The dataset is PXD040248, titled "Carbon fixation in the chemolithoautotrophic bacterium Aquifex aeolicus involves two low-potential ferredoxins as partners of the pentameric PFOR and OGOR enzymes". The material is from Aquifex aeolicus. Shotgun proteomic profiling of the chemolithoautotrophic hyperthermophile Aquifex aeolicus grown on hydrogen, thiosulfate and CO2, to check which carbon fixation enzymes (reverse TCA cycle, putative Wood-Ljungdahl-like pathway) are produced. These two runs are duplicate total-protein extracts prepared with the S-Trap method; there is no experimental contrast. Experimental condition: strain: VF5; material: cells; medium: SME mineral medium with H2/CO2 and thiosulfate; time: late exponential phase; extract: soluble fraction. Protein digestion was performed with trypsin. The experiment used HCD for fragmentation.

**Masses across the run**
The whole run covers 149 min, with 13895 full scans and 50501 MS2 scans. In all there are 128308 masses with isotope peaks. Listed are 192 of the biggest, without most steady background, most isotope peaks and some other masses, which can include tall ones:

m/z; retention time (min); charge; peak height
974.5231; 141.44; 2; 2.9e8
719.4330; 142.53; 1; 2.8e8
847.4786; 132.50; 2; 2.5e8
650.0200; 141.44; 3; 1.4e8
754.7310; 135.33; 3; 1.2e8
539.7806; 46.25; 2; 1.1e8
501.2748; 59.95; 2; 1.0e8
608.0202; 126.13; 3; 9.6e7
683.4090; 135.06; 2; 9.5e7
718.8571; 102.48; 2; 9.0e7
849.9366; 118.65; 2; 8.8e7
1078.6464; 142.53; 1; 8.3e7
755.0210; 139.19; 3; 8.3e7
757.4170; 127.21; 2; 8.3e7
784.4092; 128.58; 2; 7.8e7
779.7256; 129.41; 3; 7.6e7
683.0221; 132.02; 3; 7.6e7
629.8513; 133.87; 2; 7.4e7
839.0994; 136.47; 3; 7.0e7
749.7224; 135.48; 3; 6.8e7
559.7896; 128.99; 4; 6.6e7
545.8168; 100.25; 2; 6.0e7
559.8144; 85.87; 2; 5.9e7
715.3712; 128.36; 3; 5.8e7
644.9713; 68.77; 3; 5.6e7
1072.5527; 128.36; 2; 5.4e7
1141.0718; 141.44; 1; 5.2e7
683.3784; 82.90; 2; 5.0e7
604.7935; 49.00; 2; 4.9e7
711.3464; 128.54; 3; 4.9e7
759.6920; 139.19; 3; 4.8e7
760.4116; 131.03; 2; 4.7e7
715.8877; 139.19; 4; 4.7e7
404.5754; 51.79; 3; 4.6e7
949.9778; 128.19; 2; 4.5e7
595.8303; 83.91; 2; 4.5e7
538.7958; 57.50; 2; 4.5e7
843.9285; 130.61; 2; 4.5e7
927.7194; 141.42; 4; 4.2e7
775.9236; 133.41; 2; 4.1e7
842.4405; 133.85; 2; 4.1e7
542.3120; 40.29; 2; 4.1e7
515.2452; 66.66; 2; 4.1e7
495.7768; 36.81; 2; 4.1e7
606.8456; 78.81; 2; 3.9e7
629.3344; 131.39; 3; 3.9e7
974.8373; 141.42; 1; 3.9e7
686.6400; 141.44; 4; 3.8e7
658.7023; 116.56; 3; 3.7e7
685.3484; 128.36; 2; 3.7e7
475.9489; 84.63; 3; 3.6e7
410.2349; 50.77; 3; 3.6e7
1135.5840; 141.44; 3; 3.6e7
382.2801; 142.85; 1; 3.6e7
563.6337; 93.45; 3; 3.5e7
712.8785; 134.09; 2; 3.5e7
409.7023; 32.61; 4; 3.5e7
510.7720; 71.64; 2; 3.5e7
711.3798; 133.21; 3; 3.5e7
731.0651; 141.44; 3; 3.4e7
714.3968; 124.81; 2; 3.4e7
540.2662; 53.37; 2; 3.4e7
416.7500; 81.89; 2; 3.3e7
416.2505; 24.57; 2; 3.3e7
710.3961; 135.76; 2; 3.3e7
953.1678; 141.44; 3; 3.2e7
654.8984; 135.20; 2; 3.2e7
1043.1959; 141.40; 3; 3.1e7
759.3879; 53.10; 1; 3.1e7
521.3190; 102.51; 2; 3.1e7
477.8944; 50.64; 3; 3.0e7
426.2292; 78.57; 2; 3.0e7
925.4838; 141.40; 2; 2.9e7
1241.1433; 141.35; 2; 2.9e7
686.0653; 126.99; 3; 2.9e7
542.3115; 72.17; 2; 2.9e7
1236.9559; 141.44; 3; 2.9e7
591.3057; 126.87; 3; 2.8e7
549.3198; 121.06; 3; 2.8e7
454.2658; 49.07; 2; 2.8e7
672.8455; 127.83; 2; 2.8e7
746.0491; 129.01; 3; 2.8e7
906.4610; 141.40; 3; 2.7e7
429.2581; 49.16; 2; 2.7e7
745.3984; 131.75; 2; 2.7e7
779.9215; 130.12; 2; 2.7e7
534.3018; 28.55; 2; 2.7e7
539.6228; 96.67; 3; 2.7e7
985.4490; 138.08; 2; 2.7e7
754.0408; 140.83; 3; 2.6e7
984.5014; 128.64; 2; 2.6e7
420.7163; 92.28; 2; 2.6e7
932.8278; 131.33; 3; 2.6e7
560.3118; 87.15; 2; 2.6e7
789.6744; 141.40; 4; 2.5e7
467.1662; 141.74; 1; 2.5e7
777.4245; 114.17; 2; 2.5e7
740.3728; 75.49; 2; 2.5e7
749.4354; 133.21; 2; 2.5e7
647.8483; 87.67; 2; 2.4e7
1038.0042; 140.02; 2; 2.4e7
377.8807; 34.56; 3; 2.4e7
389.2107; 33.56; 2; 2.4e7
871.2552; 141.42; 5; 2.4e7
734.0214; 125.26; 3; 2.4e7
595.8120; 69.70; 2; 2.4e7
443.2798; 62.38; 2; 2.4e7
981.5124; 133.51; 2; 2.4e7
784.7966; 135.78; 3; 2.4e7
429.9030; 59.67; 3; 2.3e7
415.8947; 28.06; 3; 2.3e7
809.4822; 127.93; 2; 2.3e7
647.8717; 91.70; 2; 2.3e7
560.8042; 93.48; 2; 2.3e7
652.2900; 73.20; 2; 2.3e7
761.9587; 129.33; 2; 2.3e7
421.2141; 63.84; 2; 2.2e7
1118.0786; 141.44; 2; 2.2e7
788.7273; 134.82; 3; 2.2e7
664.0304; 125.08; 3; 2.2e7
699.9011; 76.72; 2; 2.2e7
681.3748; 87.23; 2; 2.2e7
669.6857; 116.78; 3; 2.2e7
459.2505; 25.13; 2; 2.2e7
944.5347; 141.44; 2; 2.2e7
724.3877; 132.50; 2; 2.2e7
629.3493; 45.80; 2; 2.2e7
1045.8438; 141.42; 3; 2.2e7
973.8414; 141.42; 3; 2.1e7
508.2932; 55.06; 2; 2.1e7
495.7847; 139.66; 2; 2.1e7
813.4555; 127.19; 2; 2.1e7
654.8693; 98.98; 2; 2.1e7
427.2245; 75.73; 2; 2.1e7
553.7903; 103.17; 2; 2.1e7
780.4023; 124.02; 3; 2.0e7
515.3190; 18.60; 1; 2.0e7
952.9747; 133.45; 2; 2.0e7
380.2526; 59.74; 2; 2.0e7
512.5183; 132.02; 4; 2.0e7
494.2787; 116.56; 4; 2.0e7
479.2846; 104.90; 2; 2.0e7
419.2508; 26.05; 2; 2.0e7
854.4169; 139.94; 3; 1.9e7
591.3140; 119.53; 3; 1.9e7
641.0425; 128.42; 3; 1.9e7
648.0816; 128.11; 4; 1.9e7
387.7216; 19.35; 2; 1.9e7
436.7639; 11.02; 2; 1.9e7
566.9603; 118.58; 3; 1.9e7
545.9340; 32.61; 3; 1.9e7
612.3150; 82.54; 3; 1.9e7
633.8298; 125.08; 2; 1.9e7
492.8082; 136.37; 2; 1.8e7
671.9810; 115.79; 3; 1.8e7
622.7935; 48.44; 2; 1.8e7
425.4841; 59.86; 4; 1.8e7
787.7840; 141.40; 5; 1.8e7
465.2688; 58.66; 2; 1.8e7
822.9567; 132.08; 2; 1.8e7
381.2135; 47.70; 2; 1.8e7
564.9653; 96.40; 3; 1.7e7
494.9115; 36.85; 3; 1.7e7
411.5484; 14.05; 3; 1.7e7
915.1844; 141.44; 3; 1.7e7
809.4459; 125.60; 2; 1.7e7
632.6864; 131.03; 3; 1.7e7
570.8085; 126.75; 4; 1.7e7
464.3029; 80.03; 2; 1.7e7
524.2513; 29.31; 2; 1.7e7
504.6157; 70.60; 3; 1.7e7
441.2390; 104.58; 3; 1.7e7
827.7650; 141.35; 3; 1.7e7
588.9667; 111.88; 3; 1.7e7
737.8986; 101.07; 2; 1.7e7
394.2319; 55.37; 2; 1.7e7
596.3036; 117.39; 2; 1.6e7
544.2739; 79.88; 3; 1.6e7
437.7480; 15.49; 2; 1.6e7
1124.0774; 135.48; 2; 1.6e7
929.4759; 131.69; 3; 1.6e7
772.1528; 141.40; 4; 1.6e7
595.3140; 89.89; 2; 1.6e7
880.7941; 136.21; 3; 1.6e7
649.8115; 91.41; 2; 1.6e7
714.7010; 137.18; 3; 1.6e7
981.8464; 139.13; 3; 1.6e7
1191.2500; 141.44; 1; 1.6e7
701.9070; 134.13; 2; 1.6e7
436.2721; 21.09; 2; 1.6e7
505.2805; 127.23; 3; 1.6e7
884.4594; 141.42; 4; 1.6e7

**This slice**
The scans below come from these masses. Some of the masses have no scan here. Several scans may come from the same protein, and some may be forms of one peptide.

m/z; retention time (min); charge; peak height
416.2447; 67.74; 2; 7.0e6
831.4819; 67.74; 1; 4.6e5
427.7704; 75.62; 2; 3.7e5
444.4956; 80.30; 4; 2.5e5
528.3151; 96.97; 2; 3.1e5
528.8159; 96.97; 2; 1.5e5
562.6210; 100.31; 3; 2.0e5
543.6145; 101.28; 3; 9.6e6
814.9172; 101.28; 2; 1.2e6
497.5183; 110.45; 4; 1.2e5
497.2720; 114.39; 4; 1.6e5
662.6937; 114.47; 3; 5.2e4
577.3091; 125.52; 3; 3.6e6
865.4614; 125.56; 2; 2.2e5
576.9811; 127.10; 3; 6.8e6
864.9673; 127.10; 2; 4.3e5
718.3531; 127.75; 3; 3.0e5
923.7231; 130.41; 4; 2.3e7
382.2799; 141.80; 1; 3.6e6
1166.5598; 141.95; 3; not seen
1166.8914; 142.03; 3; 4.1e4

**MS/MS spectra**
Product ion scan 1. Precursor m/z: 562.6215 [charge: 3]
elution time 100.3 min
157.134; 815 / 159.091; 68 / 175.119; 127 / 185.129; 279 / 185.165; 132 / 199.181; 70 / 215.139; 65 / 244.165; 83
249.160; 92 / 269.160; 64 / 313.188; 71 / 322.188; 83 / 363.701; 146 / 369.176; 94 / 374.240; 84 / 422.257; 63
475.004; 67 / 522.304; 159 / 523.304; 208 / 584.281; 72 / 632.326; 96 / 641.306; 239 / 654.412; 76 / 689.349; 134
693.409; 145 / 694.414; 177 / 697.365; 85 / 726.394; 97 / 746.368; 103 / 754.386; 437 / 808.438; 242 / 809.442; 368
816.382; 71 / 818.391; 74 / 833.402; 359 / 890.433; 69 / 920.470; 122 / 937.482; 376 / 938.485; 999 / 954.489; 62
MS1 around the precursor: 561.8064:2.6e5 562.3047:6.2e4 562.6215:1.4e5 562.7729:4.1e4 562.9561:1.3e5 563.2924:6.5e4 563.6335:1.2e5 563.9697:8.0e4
Fragment assignments: 374.240 -> y3 +NLK; 632.326 -> y5 +EE; 746.368 -> y6 +N; 833.402 -> y7 +S; 185.129 -> b2 +AL; 322.188 -> b3 +H; 641.306 -> b5 +FD[Carbamidomethyl]; 754.386 -> b6 +L; 816.382 -> y7-NH3; 157.134 -> a2; 726.394 -> a6
Peptide matches:
* ALHFD[Carbamidomethyl]LVSNEENLK, 65%
* anything else, 35%
From: 5-methyltetrahydropteroyltriglutamate--homocysteine methyltransferase (metE, O67606), if the peptide is right

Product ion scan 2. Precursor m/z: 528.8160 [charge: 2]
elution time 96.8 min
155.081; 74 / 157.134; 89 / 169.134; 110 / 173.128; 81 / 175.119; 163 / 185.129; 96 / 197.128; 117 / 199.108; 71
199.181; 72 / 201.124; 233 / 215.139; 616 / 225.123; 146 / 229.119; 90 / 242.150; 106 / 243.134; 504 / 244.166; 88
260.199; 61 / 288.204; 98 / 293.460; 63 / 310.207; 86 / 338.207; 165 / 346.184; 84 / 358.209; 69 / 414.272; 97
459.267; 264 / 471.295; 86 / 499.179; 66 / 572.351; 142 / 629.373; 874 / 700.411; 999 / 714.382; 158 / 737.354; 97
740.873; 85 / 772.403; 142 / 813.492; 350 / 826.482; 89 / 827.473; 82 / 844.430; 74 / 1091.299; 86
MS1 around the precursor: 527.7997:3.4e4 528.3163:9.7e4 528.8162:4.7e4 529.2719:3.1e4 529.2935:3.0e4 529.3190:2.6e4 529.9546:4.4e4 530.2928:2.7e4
Fragment assignments: 175.119 -> y1 +R; 346.184 -> y3 +NG; 459.267 -> y4 +I; 572.351 -> y5 +I; 629.373 -> y6 +G; 700.411 -> y7 +A; 813.492 -> y8 +I; 243.134 -> b2 +EL; 225.123 -> b2-H2O; 338.207 -> b3-H2O; 215.139 -> a2; 157.134 -> IA-CO internal; 185.129 -> IA internal; 242.150 -> IAG internal
Peptide matches:
* ELIAGIINGR as its M+1 isotope, 99%
From: 5-methyltetrahydropteroyltriglutamate--homocysteine methyltransferase (metE, O67606)

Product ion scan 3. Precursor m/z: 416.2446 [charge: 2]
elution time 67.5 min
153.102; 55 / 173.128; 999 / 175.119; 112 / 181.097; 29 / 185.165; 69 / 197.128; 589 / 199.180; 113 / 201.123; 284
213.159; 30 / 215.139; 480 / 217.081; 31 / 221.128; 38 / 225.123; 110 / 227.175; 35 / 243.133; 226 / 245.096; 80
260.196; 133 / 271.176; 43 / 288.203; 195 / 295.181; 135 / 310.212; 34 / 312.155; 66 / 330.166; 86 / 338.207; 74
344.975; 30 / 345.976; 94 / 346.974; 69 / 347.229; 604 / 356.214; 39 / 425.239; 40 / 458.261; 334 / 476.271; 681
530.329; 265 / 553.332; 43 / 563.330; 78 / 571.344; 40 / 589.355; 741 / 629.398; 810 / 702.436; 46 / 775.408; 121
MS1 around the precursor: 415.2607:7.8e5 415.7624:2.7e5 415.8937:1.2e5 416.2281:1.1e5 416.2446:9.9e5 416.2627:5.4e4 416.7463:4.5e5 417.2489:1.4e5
Fragment assignments: 260.196 -> y2 +LK; 347.229 -> y3 +S; 476.271 -> y4 +E; 589.355 -> y5 +L; 295.181 -> y5²⁺; 702.436 -> y6 +L; 243.133 -> b2 +EL; 356.214 -> b3 +L; 458.261 -> y4-H2O; 571.344 -> y5-H2O; 225.123 -> b2-H2O; 338.207 -> b3-H2O; 215.139 -> a2; 173.128 -> SL-CO internal; 199.180 -> LL-CO internal; 201.123 -> SL internal; 217.081 -> ES internal; 227.175 -> LL internal; 312.155 -> LES-H2O internal; 330.166 -> LES internal
Peptide matches:
* ELLESLK, 98%
From: 5-methyltetrahydropteroyltriglutamate--homocysteine methyltransferase (metE, O67606)

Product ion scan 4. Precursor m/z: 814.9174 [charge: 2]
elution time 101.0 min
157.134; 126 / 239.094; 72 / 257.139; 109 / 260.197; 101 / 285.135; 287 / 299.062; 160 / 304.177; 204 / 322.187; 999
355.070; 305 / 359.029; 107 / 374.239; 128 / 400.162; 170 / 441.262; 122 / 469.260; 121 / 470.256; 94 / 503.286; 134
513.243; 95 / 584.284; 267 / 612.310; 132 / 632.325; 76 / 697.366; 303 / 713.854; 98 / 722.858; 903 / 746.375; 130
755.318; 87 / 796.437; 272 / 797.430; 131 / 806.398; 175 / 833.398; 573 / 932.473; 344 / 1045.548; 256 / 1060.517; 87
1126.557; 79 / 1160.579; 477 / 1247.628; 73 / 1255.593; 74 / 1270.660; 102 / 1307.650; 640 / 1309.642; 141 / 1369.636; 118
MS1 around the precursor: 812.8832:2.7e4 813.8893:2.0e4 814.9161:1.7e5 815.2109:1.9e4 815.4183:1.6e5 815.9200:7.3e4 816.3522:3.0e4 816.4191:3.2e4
Fragment assignments: 260.197 -> y2 +LK; 374.239 -> y3 +N; 503.286 -> y4 +E; 632.325 -> y5 +E; 746.375 -> y6 +N; 833.398 -> y7 +S; 932.473 -> y8 +V; 1045.548 -> y9 +L; 1160.579 -> y10 +D; 1307.650 -> y11 +F; 722.858 -> y12²⁺ +H; 322.187 -> b3 +ALH; 469.260 -> b4 +F; 584.284 -> b5 +D; 697.366 -> b6 +L; 796.437 -> b7 +V; 1126.557 -> b10 +SNE; 1255.593 -> b11 +E; 1369.636 -> b12 +N; 713.854 -> y12-H2O²⁺; 304.177 -> b3-H2O; 157.134 -> a2; 441.262 -> a4; 806.398 -> p-NH3²⁺; 257.139 -> HF-CO internal; 285.135 -> HF internal; 400.162 -> HFD internal; 513.243 -> LHFD internal
Peptide matches:
* ALHFDLVSNEENLK, 99%
From: 5-methyltetrahydropteroyltriglutamate--homocysteine methyltransferase (metE, O67606)

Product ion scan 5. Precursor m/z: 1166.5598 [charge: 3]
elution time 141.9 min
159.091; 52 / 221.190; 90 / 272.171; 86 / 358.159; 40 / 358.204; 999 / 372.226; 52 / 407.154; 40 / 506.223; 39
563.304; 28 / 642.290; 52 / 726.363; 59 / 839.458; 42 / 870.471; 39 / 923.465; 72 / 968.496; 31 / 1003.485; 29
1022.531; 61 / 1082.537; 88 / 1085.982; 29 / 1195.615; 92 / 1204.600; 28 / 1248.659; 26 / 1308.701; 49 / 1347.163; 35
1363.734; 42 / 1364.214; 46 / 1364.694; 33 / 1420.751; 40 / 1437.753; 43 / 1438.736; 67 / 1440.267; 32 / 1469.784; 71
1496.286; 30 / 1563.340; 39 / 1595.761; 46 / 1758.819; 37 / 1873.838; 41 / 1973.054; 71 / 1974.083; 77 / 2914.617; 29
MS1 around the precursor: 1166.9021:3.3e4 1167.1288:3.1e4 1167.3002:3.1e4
Fragment assignments: 563.304 -> y5; 726.363 -> y6 +Y; 839.458 -> y7 +I; 968.496 -> y8 +E; 1082.537 -> y9 +N; 1195.615 -> y10 +L; 1308.701 -> y11 +I; 1437.753 -> y12 +E; 642.290 -> b5; 923.465 -> b8 +PAL; 1022.531 -> b9 +V; 1595.761 -> b14; 1758.819 -> b15 +Y; 1873.838 -> b16 +D; 1085.982 -> b18-H2O²⁺; 358.159 -> DLE internal; 159.091 -> W immonium
Peptide matches:
* VHFEEPALVTDLEDYDWEILNEIYSELSK as its M+1 isotope, 99%
From: 5-methyltetrahydropteroyltriglutamate--homocysteine methyltransferase (metE, O67606)

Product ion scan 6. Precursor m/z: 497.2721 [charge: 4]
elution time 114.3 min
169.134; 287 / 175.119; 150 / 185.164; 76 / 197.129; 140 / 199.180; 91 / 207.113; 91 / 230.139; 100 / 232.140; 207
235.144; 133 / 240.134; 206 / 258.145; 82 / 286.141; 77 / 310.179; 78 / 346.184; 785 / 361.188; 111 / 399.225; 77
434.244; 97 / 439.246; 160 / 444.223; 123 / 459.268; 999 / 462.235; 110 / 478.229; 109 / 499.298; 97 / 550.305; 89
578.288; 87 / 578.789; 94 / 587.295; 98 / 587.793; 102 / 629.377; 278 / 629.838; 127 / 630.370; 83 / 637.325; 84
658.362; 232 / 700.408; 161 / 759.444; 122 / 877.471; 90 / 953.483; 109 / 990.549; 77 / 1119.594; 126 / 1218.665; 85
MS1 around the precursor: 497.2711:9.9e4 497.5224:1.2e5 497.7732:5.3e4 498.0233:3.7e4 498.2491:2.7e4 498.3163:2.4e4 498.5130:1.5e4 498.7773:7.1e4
Fragment assignments: 175.119 -> y1 +R; 232.140 -> y2 +G; 346.184 -> y3 +N; 459.268 -> y4 +I; 230.139 -> y4²⁺; 629.377 -> y6 +GI; 700.408 -> y7 +A; 258.145 -> b2 +EK; 462.235 -> b4 +GF; 587.295 -> b10²⁺; 240.134 -> b2-H2O; 444.223 -> b4-H2O; 578.288 -> b10-H2O²⁺; 578.789 -> b10-NH3²⁺; 587.793 -> b10²⁺ iso1
Peptide matches:
* EKGFPEDKELIAGIINGR, 99%
From: 5-methyltetrahydropteroyltriglutamate--homocysteine methyltransferase (metE, O67606)

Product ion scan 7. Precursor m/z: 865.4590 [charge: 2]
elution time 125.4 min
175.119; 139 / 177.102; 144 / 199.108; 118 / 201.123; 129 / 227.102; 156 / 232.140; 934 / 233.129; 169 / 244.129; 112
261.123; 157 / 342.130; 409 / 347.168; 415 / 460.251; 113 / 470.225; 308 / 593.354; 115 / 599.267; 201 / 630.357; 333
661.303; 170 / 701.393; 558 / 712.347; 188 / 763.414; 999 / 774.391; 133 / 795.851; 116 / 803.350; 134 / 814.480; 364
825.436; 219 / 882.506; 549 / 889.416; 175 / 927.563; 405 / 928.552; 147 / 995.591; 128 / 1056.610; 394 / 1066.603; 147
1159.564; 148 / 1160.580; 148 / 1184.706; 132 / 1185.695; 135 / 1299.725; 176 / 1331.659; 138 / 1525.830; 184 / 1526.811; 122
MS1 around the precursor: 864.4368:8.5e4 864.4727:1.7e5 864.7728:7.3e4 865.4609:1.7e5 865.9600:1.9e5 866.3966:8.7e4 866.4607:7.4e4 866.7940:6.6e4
Fragment assignments: 175.119 -> y1 +R; 232.140 -> y2 +G; 347.168 -> y3 +N[Deamidated]; 460.251 -> y4 +I; 630.357 -> y6 +GI; 701.393 -> y7 +A; 814.480 -> y8 +I; 927.563 -> y9 +L; 1056.610 -> y10 +E; 1184.706 -> y11 +K; 1299.725 -> y12 +D; 1525.830 -> y14 +PE; 763.414 -> y14²⁺; 803.350 -> b7; 177.102 -> a2; 199.108 -> PE-CO internal; 227.102 -> PE internal; 244.129 -> DK internal; 342.130 -> PED internal; 470.225 -> PEDK internal; 599.267 -> PEDKE internal; 712.347 -> PEDKEL internal
Peptide matches:
* GFPEDKELIAGIIN[Deamidated]GR, 99%
From: 5-methyltetrahydropteroyltriglutamate--homocysteine methyltransferase (metE, O67606)

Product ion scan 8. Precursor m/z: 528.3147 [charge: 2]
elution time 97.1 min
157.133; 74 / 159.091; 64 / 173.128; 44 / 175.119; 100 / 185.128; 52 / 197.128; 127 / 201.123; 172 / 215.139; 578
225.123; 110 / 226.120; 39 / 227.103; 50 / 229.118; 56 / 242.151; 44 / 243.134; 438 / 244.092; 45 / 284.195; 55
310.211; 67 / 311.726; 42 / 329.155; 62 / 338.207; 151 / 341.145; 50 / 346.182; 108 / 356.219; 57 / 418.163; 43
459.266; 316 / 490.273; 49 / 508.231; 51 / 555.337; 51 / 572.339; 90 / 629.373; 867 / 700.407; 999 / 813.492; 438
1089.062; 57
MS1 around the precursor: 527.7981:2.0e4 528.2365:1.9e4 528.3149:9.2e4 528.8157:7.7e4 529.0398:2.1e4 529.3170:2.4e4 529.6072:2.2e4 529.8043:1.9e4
Against scan 6, the neutral mass is about 930.44 Da lighter. Recurring here: scan 6's y1, y3, y4, y6 and y7.
Fragment assignments: 175.119 -> y1 +R; 346.182 -> y3 +NG; 459.266 -> y4 +I; 629.373 -> y6 +GI; 700.407 -> y7 +A; 813.492 -> y8 +I; 243.134 -> b2 +EL; 356.219 -> b3 +I; 329.155 -> y3-NH3; 225.123 -> b2-H2O; 338.207 -> b3-H2O; 215.139 -> a2; 157.133 -> IA-CO internal; 185.128 -> IA internal; 242.151 -> IAG internal; 284.195 -> GII internal
Peptide matches:
* ELIAGIINGR, 99%
From: 5-methyltetrahydropteroyltriglutamate--homocysteine methyltransferase (metE, O67606)

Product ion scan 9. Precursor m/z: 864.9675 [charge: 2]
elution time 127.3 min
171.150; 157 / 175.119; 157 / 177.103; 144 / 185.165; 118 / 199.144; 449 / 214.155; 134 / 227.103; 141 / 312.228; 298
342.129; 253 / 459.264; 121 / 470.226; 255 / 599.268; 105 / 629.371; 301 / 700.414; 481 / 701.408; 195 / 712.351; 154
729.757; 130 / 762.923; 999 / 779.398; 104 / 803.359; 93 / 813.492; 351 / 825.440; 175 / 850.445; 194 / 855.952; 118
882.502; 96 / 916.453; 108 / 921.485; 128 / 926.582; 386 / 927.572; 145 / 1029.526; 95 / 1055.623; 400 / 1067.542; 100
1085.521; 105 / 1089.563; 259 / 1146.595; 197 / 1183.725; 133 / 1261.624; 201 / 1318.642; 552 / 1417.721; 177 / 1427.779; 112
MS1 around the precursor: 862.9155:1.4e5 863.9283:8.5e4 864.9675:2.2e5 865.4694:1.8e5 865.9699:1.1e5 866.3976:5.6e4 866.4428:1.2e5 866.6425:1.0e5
Relative to scan 7, this peptide measures about 0.98 Da lighter. The peaks in common include that scan's b7 and y1. Moved by the same mass: scan 7's y4 to 459.264, y6 to 629.371, y7 to 700.414, y8 to 813.492, y9 to 926.582.
Fragment assignments: 175.119 -> y1 +R; 459.264 -> y4 +ING; 629.371 -> y6 +GI; 700.414 -> y7 +A; 813.492 -> y8 +I; 926.582 -> y9 +L; 1055.623 -> y10 +E; 1183.725 -> y11 +K; 1427.779 -> y13 +ED; 762.923 -> y14²⁺ +P; 803.359 -> b7; 916.453 -> b8 +L; 1029.526 -> b9 +I; 177.103 -> a2; 855.952 -> p-H2O²⁺; 227.103 -> PE internal; 342.129 -> PED internal; 470.226 -> PEDK internal; 599.268 -> PEDKE internal; 712.351 -> PEDKEL internal
Peptide matches:
* GFPEDKELIAGIINGR, 99%
From: 5-methyltetrahydropteroyltriglutamate--homocysteine methyltransferase (metE, O67606)

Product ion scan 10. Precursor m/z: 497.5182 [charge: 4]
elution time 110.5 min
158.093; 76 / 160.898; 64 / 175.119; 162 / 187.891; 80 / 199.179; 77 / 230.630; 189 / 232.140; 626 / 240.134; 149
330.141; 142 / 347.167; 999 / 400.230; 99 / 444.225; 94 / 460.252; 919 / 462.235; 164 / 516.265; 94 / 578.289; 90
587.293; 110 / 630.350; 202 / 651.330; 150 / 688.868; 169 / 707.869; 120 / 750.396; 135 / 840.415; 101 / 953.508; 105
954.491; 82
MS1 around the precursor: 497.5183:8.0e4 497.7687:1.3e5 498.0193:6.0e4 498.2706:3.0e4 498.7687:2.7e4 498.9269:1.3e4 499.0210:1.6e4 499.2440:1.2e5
Compared with scan 6, this peptide measures about 0.98 Da heavier. Recurring here: scan 6's b4, b10²⁺, y1 and y2. Shifted by that mass, divided by the ion's charge: scan 6's y3 to 347.167, y4 to 460.252, y4²⁺ to 230.630.
Fragment assignments: 175.119 -> y1 +R; 232.140 -> y2 +G; 347.167 -> y3 +N[Deamidated]; 460.252 -> y4 +I; 230.630 -> y4²⁺; 462.235 -> b4; 587.293 -> b10²⁺; 707.869 -> b13²⁺ +IAG; 158.093 -> y1-NH3; 330.141 -> y3-NH3; 240.134 -> b2-H2O; 444.225 -> b4-H2O; 578.289 -> b10-H2O²⁺
Peptide matches:
* EKGFPEDKELIAGIIN[Deamidated]GR, 90%
From: 5-methyltetrahydropteroyltriglutamate--homocysteine methyltransferase (metE, O67606)

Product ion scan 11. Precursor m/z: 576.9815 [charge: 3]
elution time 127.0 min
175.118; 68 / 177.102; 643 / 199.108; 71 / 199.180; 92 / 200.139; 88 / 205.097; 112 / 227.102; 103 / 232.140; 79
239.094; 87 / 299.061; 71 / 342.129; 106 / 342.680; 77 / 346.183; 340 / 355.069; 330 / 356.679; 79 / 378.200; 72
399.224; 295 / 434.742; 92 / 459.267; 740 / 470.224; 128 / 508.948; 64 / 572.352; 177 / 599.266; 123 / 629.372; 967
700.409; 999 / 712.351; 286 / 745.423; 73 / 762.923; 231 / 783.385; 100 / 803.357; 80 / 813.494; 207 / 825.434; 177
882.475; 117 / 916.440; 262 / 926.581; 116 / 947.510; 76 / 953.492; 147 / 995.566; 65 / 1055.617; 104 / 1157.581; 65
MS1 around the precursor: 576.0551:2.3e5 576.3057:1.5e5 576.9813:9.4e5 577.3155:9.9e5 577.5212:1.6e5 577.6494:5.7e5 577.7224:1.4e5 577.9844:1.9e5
Same neutral mass as scan 9, at another charge and at about the same time. Recurring here: scan 9's y1, y4, y6, y7, y8, y9, y10 and y14²⁺.
Fragment assignments: 175.118 -> y1 +R; 232.140 -> y2 +G; 346.183 -> y3 +N; 459.267 -> y4 +I; 572.352 -> y5 +I; 629.372 -> y6 +G; 700.409 -> y7 +A; 813.494 -> y8 +I; 926.581 -> y9 +L; 1055.617 -> y10 +E; 762.923 -> y14²⁺; 508.948 -> y14³⁺; 205.097 -> b2 +GF; 803.357 -> b7; 916.440 -> b8 +L; 1157.581 -> b11 +IAG; 177.102 -> a2; 199.108 -> PE-CO internal; 227.102 -> PE internal; 342.129 -> PED internal; 470.224 -> PEDK internal; 599.266 -> PEDKE internal; 712.351 -> PEDKEL internal
Peptide matches:
* GFPEDKELIAGIINGR, 99%
From: 5-methyltetrahydropteroyltriglutamate--homocysteine methyltransferase (metE, O67606)

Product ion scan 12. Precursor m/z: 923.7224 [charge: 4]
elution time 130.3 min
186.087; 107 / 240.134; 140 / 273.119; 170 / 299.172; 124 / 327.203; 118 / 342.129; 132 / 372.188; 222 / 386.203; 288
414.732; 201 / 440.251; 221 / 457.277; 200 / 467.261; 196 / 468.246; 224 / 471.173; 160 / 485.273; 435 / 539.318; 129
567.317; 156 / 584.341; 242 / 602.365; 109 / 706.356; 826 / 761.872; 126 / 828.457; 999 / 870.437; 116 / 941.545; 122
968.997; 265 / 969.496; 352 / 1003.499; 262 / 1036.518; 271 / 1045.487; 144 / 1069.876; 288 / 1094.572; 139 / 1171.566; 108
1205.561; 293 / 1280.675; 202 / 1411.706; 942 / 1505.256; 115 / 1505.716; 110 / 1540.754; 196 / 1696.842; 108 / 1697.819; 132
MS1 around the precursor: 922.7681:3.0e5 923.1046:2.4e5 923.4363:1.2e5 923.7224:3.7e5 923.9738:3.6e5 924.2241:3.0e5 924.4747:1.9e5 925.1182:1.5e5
Fragment assignments: 602.365 -> y5; 828.457 -> y7 +PE; 414.732 -> y7²⁺; 941.545 -> y8 +L; 1411.706 -> y12; 706.356 -> y12²⁺; 1540.754 -> y13 +E; 968.997 -> y17²⁺; 1280.675 -> y22²⁺; 1003.499 -> y26³⁺; 1036.518 -> y27³⁺ +V; 372.188 -> b4; 485.273 -> b5 +L; 584.341 -> b6 +V; 761.872 -> y13-H2O²⁺; 240.134 -> b3-H2O; 467.261 -> b5-H2O; 468.246 -> b5-NH3; 567.317 -> b6-NH3; 457.277 -> a5; 186.087 -> AN internal; 273.119 -> SAN internal; 299.172 -> ANL internal; 327.203 -> NLV internal; 342.129 -> PED internal; 386.203 -> SANL internal; 471.173 -> EPED internal; 969.496 -> y17²⁺ iso1
Peptide matches:
* VSANLVVSNSC[Carbamidomethyl]PLYHLPVTVEPEDELPEGLKER as its M+1 isotope, 85%
* VSANLVVSN[Deamidated]SC[Carbamidomethyl]PLYHLPVTVEPEDELPEGLKER, 5%
The extra dalton could be deamidation or an isotope peak.
From: 5-methyltetrahydropteroyltriglutamate--homocysteine methyltransferase (metE, O67606)

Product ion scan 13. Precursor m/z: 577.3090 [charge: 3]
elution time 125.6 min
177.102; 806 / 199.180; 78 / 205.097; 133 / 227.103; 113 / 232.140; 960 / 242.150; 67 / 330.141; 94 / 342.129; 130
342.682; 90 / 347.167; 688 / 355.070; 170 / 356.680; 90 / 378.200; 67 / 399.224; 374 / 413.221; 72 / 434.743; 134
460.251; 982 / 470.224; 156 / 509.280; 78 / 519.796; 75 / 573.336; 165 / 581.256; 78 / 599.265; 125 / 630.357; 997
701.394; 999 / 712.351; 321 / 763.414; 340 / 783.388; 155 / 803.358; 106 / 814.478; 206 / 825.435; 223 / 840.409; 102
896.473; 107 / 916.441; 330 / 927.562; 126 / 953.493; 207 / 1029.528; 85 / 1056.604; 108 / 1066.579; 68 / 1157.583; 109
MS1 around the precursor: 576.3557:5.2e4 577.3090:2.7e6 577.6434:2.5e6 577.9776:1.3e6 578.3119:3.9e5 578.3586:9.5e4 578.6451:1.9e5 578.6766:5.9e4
The same neutral mass as scan 7, at another charge and at about the same time. Recurring here: scan 7's y3, y4, y6, y7, y8, y9, y10 and y14²⁺.
Fragment assignments: 232.140 -> y2 +GR; 347.167 -> y3 +N[Deamidated]; 460.251 -> y4 +I; 573.336 -> y5 +I; 630.357 -> y6 +G; 701.394 -> y7 +A; 814.478 -> y8 +I; 927.562 -> y9 +L; 1056.604 -> y10 +E; 763.414 -> y14²⁺; 509.280 -> y14³⁺; 205.097 -> b2 +GF; 803.358 -> b7; 916.441 -> b8 +L; 1029.528 -> b9 +I; 1157.583 -> b11 +AG; 330.141 -> y3-NH3; 519.796 -> y10-H2O²⁺; 177.102 -> a2; 227.103 -> PE internal; 242.150 -> IAG internal; 342.129 -> PED internal; 399.224 -> GIIN[Deamidated] internal; 470.224 -> PEDK internal; 599.265 -> PEDKE internal; 712.351 -> PEDKEL internal
Peptide matches:
* GFPEDKELIAGIIN[Deamidated]GR, 99%
From: 5-methyltetrahydropteroyltriglutamate--homocysteine methyltransferase (metE, O67606)

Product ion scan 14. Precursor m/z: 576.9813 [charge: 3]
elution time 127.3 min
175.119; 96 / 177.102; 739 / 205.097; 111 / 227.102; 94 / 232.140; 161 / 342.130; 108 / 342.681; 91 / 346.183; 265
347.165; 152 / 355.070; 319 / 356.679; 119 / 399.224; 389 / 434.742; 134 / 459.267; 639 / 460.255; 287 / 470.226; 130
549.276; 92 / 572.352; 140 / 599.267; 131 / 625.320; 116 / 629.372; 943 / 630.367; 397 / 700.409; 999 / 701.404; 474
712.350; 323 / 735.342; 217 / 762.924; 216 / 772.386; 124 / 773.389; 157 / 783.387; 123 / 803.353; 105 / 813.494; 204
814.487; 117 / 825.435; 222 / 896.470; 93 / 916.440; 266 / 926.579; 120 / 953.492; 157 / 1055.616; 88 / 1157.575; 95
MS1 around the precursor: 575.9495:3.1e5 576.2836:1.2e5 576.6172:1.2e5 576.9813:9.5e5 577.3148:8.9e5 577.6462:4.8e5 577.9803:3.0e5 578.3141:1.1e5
The same precursor as scan 11 and at about the same time. The peaks in common include scan 11's y4, y5, y6, y7, y8, y9, y10 and y14²⁺.
Fragment assignments: 175.119 -> y1 +R; 232.140 -> y2 +G; 346.183 -> y3 +N; 459.267 -> y4 +I; 572.352 -> y5 +I; 629.372 -> y6 +G; 700.409 -> y7 +A; 813.494 -> y8 +I; 926.579 -> y9 +L; 1055.616 -> y10 +E; 762.924 -> y14²⁺; 205.097 -> b2 +GF; 803.353 -> b7; 916.440 -> b8 +L; 1157.575 -> b11 +IAG; 177.102 -> a2; 227.102 -> PE internal; 342.130 -> PED internal; 470.226 -> PEDK internal; 599.267 -> PEDKE internal; 712.350 -> PEDKEL internal
Peptide matches:
* GFPEDKELIAGIINGR, 99%
From: 5-methyltetrahydropteroyltriglutamate--homocysteine methyltransferase (metE, O67606)

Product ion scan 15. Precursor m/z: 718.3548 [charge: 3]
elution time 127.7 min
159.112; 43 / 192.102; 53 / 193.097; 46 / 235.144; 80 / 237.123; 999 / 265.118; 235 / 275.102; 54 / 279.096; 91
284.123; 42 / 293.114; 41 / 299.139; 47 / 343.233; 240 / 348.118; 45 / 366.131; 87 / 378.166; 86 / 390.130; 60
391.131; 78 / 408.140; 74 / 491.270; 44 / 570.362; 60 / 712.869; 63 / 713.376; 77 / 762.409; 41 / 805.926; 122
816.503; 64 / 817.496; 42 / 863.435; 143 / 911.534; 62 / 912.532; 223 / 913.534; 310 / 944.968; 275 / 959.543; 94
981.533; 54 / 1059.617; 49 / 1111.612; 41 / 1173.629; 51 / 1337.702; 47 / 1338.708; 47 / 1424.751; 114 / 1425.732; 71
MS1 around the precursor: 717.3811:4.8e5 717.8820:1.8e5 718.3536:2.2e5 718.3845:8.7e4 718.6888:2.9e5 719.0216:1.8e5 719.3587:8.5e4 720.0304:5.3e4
Fragment assignments: 343.233 -> y3 +PVK; 570.362 -> y5 +NL; 816.503 -> y7 +FV; 1059.617 -> y9 +DK; 1337.702 -> y11 +DY; 1424.751 -> y12 +S; 712.869 -> y12²⁺; 762.409 -> y13²⁺ +V; 805.926 -> y14²⁺ +S; 863.435 -> y15²⁺ +D; 944.968 -> y16²⁺ +Y; 265.118 -> b2 +TY; 237.123 -> a2; 279.096 -> YD internal; 348.118 -> YDS-H2O internal; 366.131 -> YDS internal; 713.376 -> y12²⁺ iso1; 1338.708 -> y11 iso1
Peptide matches:
* TYYDSVSDYDKFVNLPVK, 99%
From: 5-methyltetrahydropteroyltriglutamate--homocysteine methyltransferase (metE, O67606)

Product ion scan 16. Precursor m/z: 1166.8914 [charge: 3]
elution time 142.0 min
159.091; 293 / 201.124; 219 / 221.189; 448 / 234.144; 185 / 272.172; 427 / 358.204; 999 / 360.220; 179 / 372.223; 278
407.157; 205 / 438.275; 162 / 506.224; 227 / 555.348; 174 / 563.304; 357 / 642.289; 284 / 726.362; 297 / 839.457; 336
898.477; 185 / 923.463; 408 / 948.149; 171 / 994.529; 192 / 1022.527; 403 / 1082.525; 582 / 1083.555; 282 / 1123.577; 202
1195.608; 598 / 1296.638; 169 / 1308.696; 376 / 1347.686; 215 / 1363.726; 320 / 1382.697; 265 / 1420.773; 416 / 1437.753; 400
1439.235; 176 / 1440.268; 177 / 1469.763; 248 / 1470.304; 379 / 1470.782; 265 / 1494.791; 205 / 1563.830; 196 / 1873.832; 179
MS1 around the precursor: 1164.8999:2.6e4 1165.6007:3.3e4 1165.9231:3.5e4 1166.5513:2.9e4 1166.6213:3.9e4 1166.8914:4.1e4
Fragment assignments: 234.144 -> y2 +SK; 563.304 -> y5 +SEL; 726.362 -> y6 +Y; 839.457 -> y7 +I; 1082.525 -> y9 +NE; 1195.608 -> y10 +L; 1308.696 -> y11 +I; 1437.753 -> y12 +E; 642.289 -> b5; 923.463 -> b8 +PAL; 1022.527 -> b9 +V; 1123.577 -> b10 +T; 1873.832 -> b16; 994.529 -> a9; 201.124 -> VT internal; 159.091 -> W immonium
Peptide matches:
* VHFEEPALVTDLEDYDWEILNEIYSELSK as its M+2 isotope, 90%
From: 5-methyltetrahydropteroyltriglutamate--homocysteine methyltransferase (metE, O67606)

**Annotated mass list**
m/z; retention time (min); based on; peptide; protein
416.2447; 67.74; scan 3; ELLESLK; metE
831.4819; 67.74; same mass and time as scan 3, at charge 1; ELLESLK; metE
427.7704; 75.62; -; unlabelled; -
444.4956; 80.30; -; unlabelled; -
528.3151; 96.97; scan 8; ELIAGIINGR; metE
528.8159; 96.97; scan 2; ELIAGIINGR as its M+1 isotope; metE
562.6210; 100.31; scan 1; ALHFD[Carbamidomethyl]LVSNEENLK (uncertain); metE, if the peptide is right
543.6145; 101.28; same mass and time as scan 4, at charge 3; ALHFDLVSNEENLK; metE
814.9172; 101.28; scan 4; ALHFDLVSNEENLK; metE
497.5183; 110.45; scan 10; EKGFPEDKELIAGIIN[Deamidated]GR; metE
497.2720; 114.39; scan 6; EKGFPEDKELIAGIINGR; metE
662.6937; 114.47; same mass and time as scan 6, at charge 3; EKGFPEDKELIAGIINGR; metE
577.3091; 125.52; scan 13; GFPEDKELIAGIIN[Deamidated]GR; metE
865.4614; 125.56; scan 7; GFPEDKELIAGIIN[Deamidated]GR; metE
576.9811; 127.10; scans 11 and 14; GFPEDKELIAGIINGR; metE
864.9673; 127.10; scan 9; GFPEDKELIAGIINGR; metE
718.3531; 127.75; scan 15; TYYDSVSDYDKFVNLPVK; metE
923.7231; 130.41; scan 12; VSANLVVSNSC[Carbamidomethyl]PLYHLPVTVEPEDELPEGLKER as its M+1 isotope; metE
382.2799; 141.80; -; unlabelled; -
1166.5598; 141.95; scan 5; VHFEEPALVTDLEDYDWEILNEIYSELSK as its M+1 isotope; metE
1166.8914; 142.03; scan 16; VHFEEPALVTDLEDYDWEILNEIYSELSK as its M+2 isotope; metE

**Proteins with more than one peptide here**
- Scans 2, 3, 4, 5, 6, 7, 8, 9, 10, 11, 12, 13, 14, 15 and 16: 8 peptides of 5-methyltetrahydropteroyltriglutamate--homocysteine methyltransferase (metE, O67606). These scans cover residues 196-202, 209-237, 246-277, 281-298 and 318-350 of its 761 residues. Scan 1 may belong here too.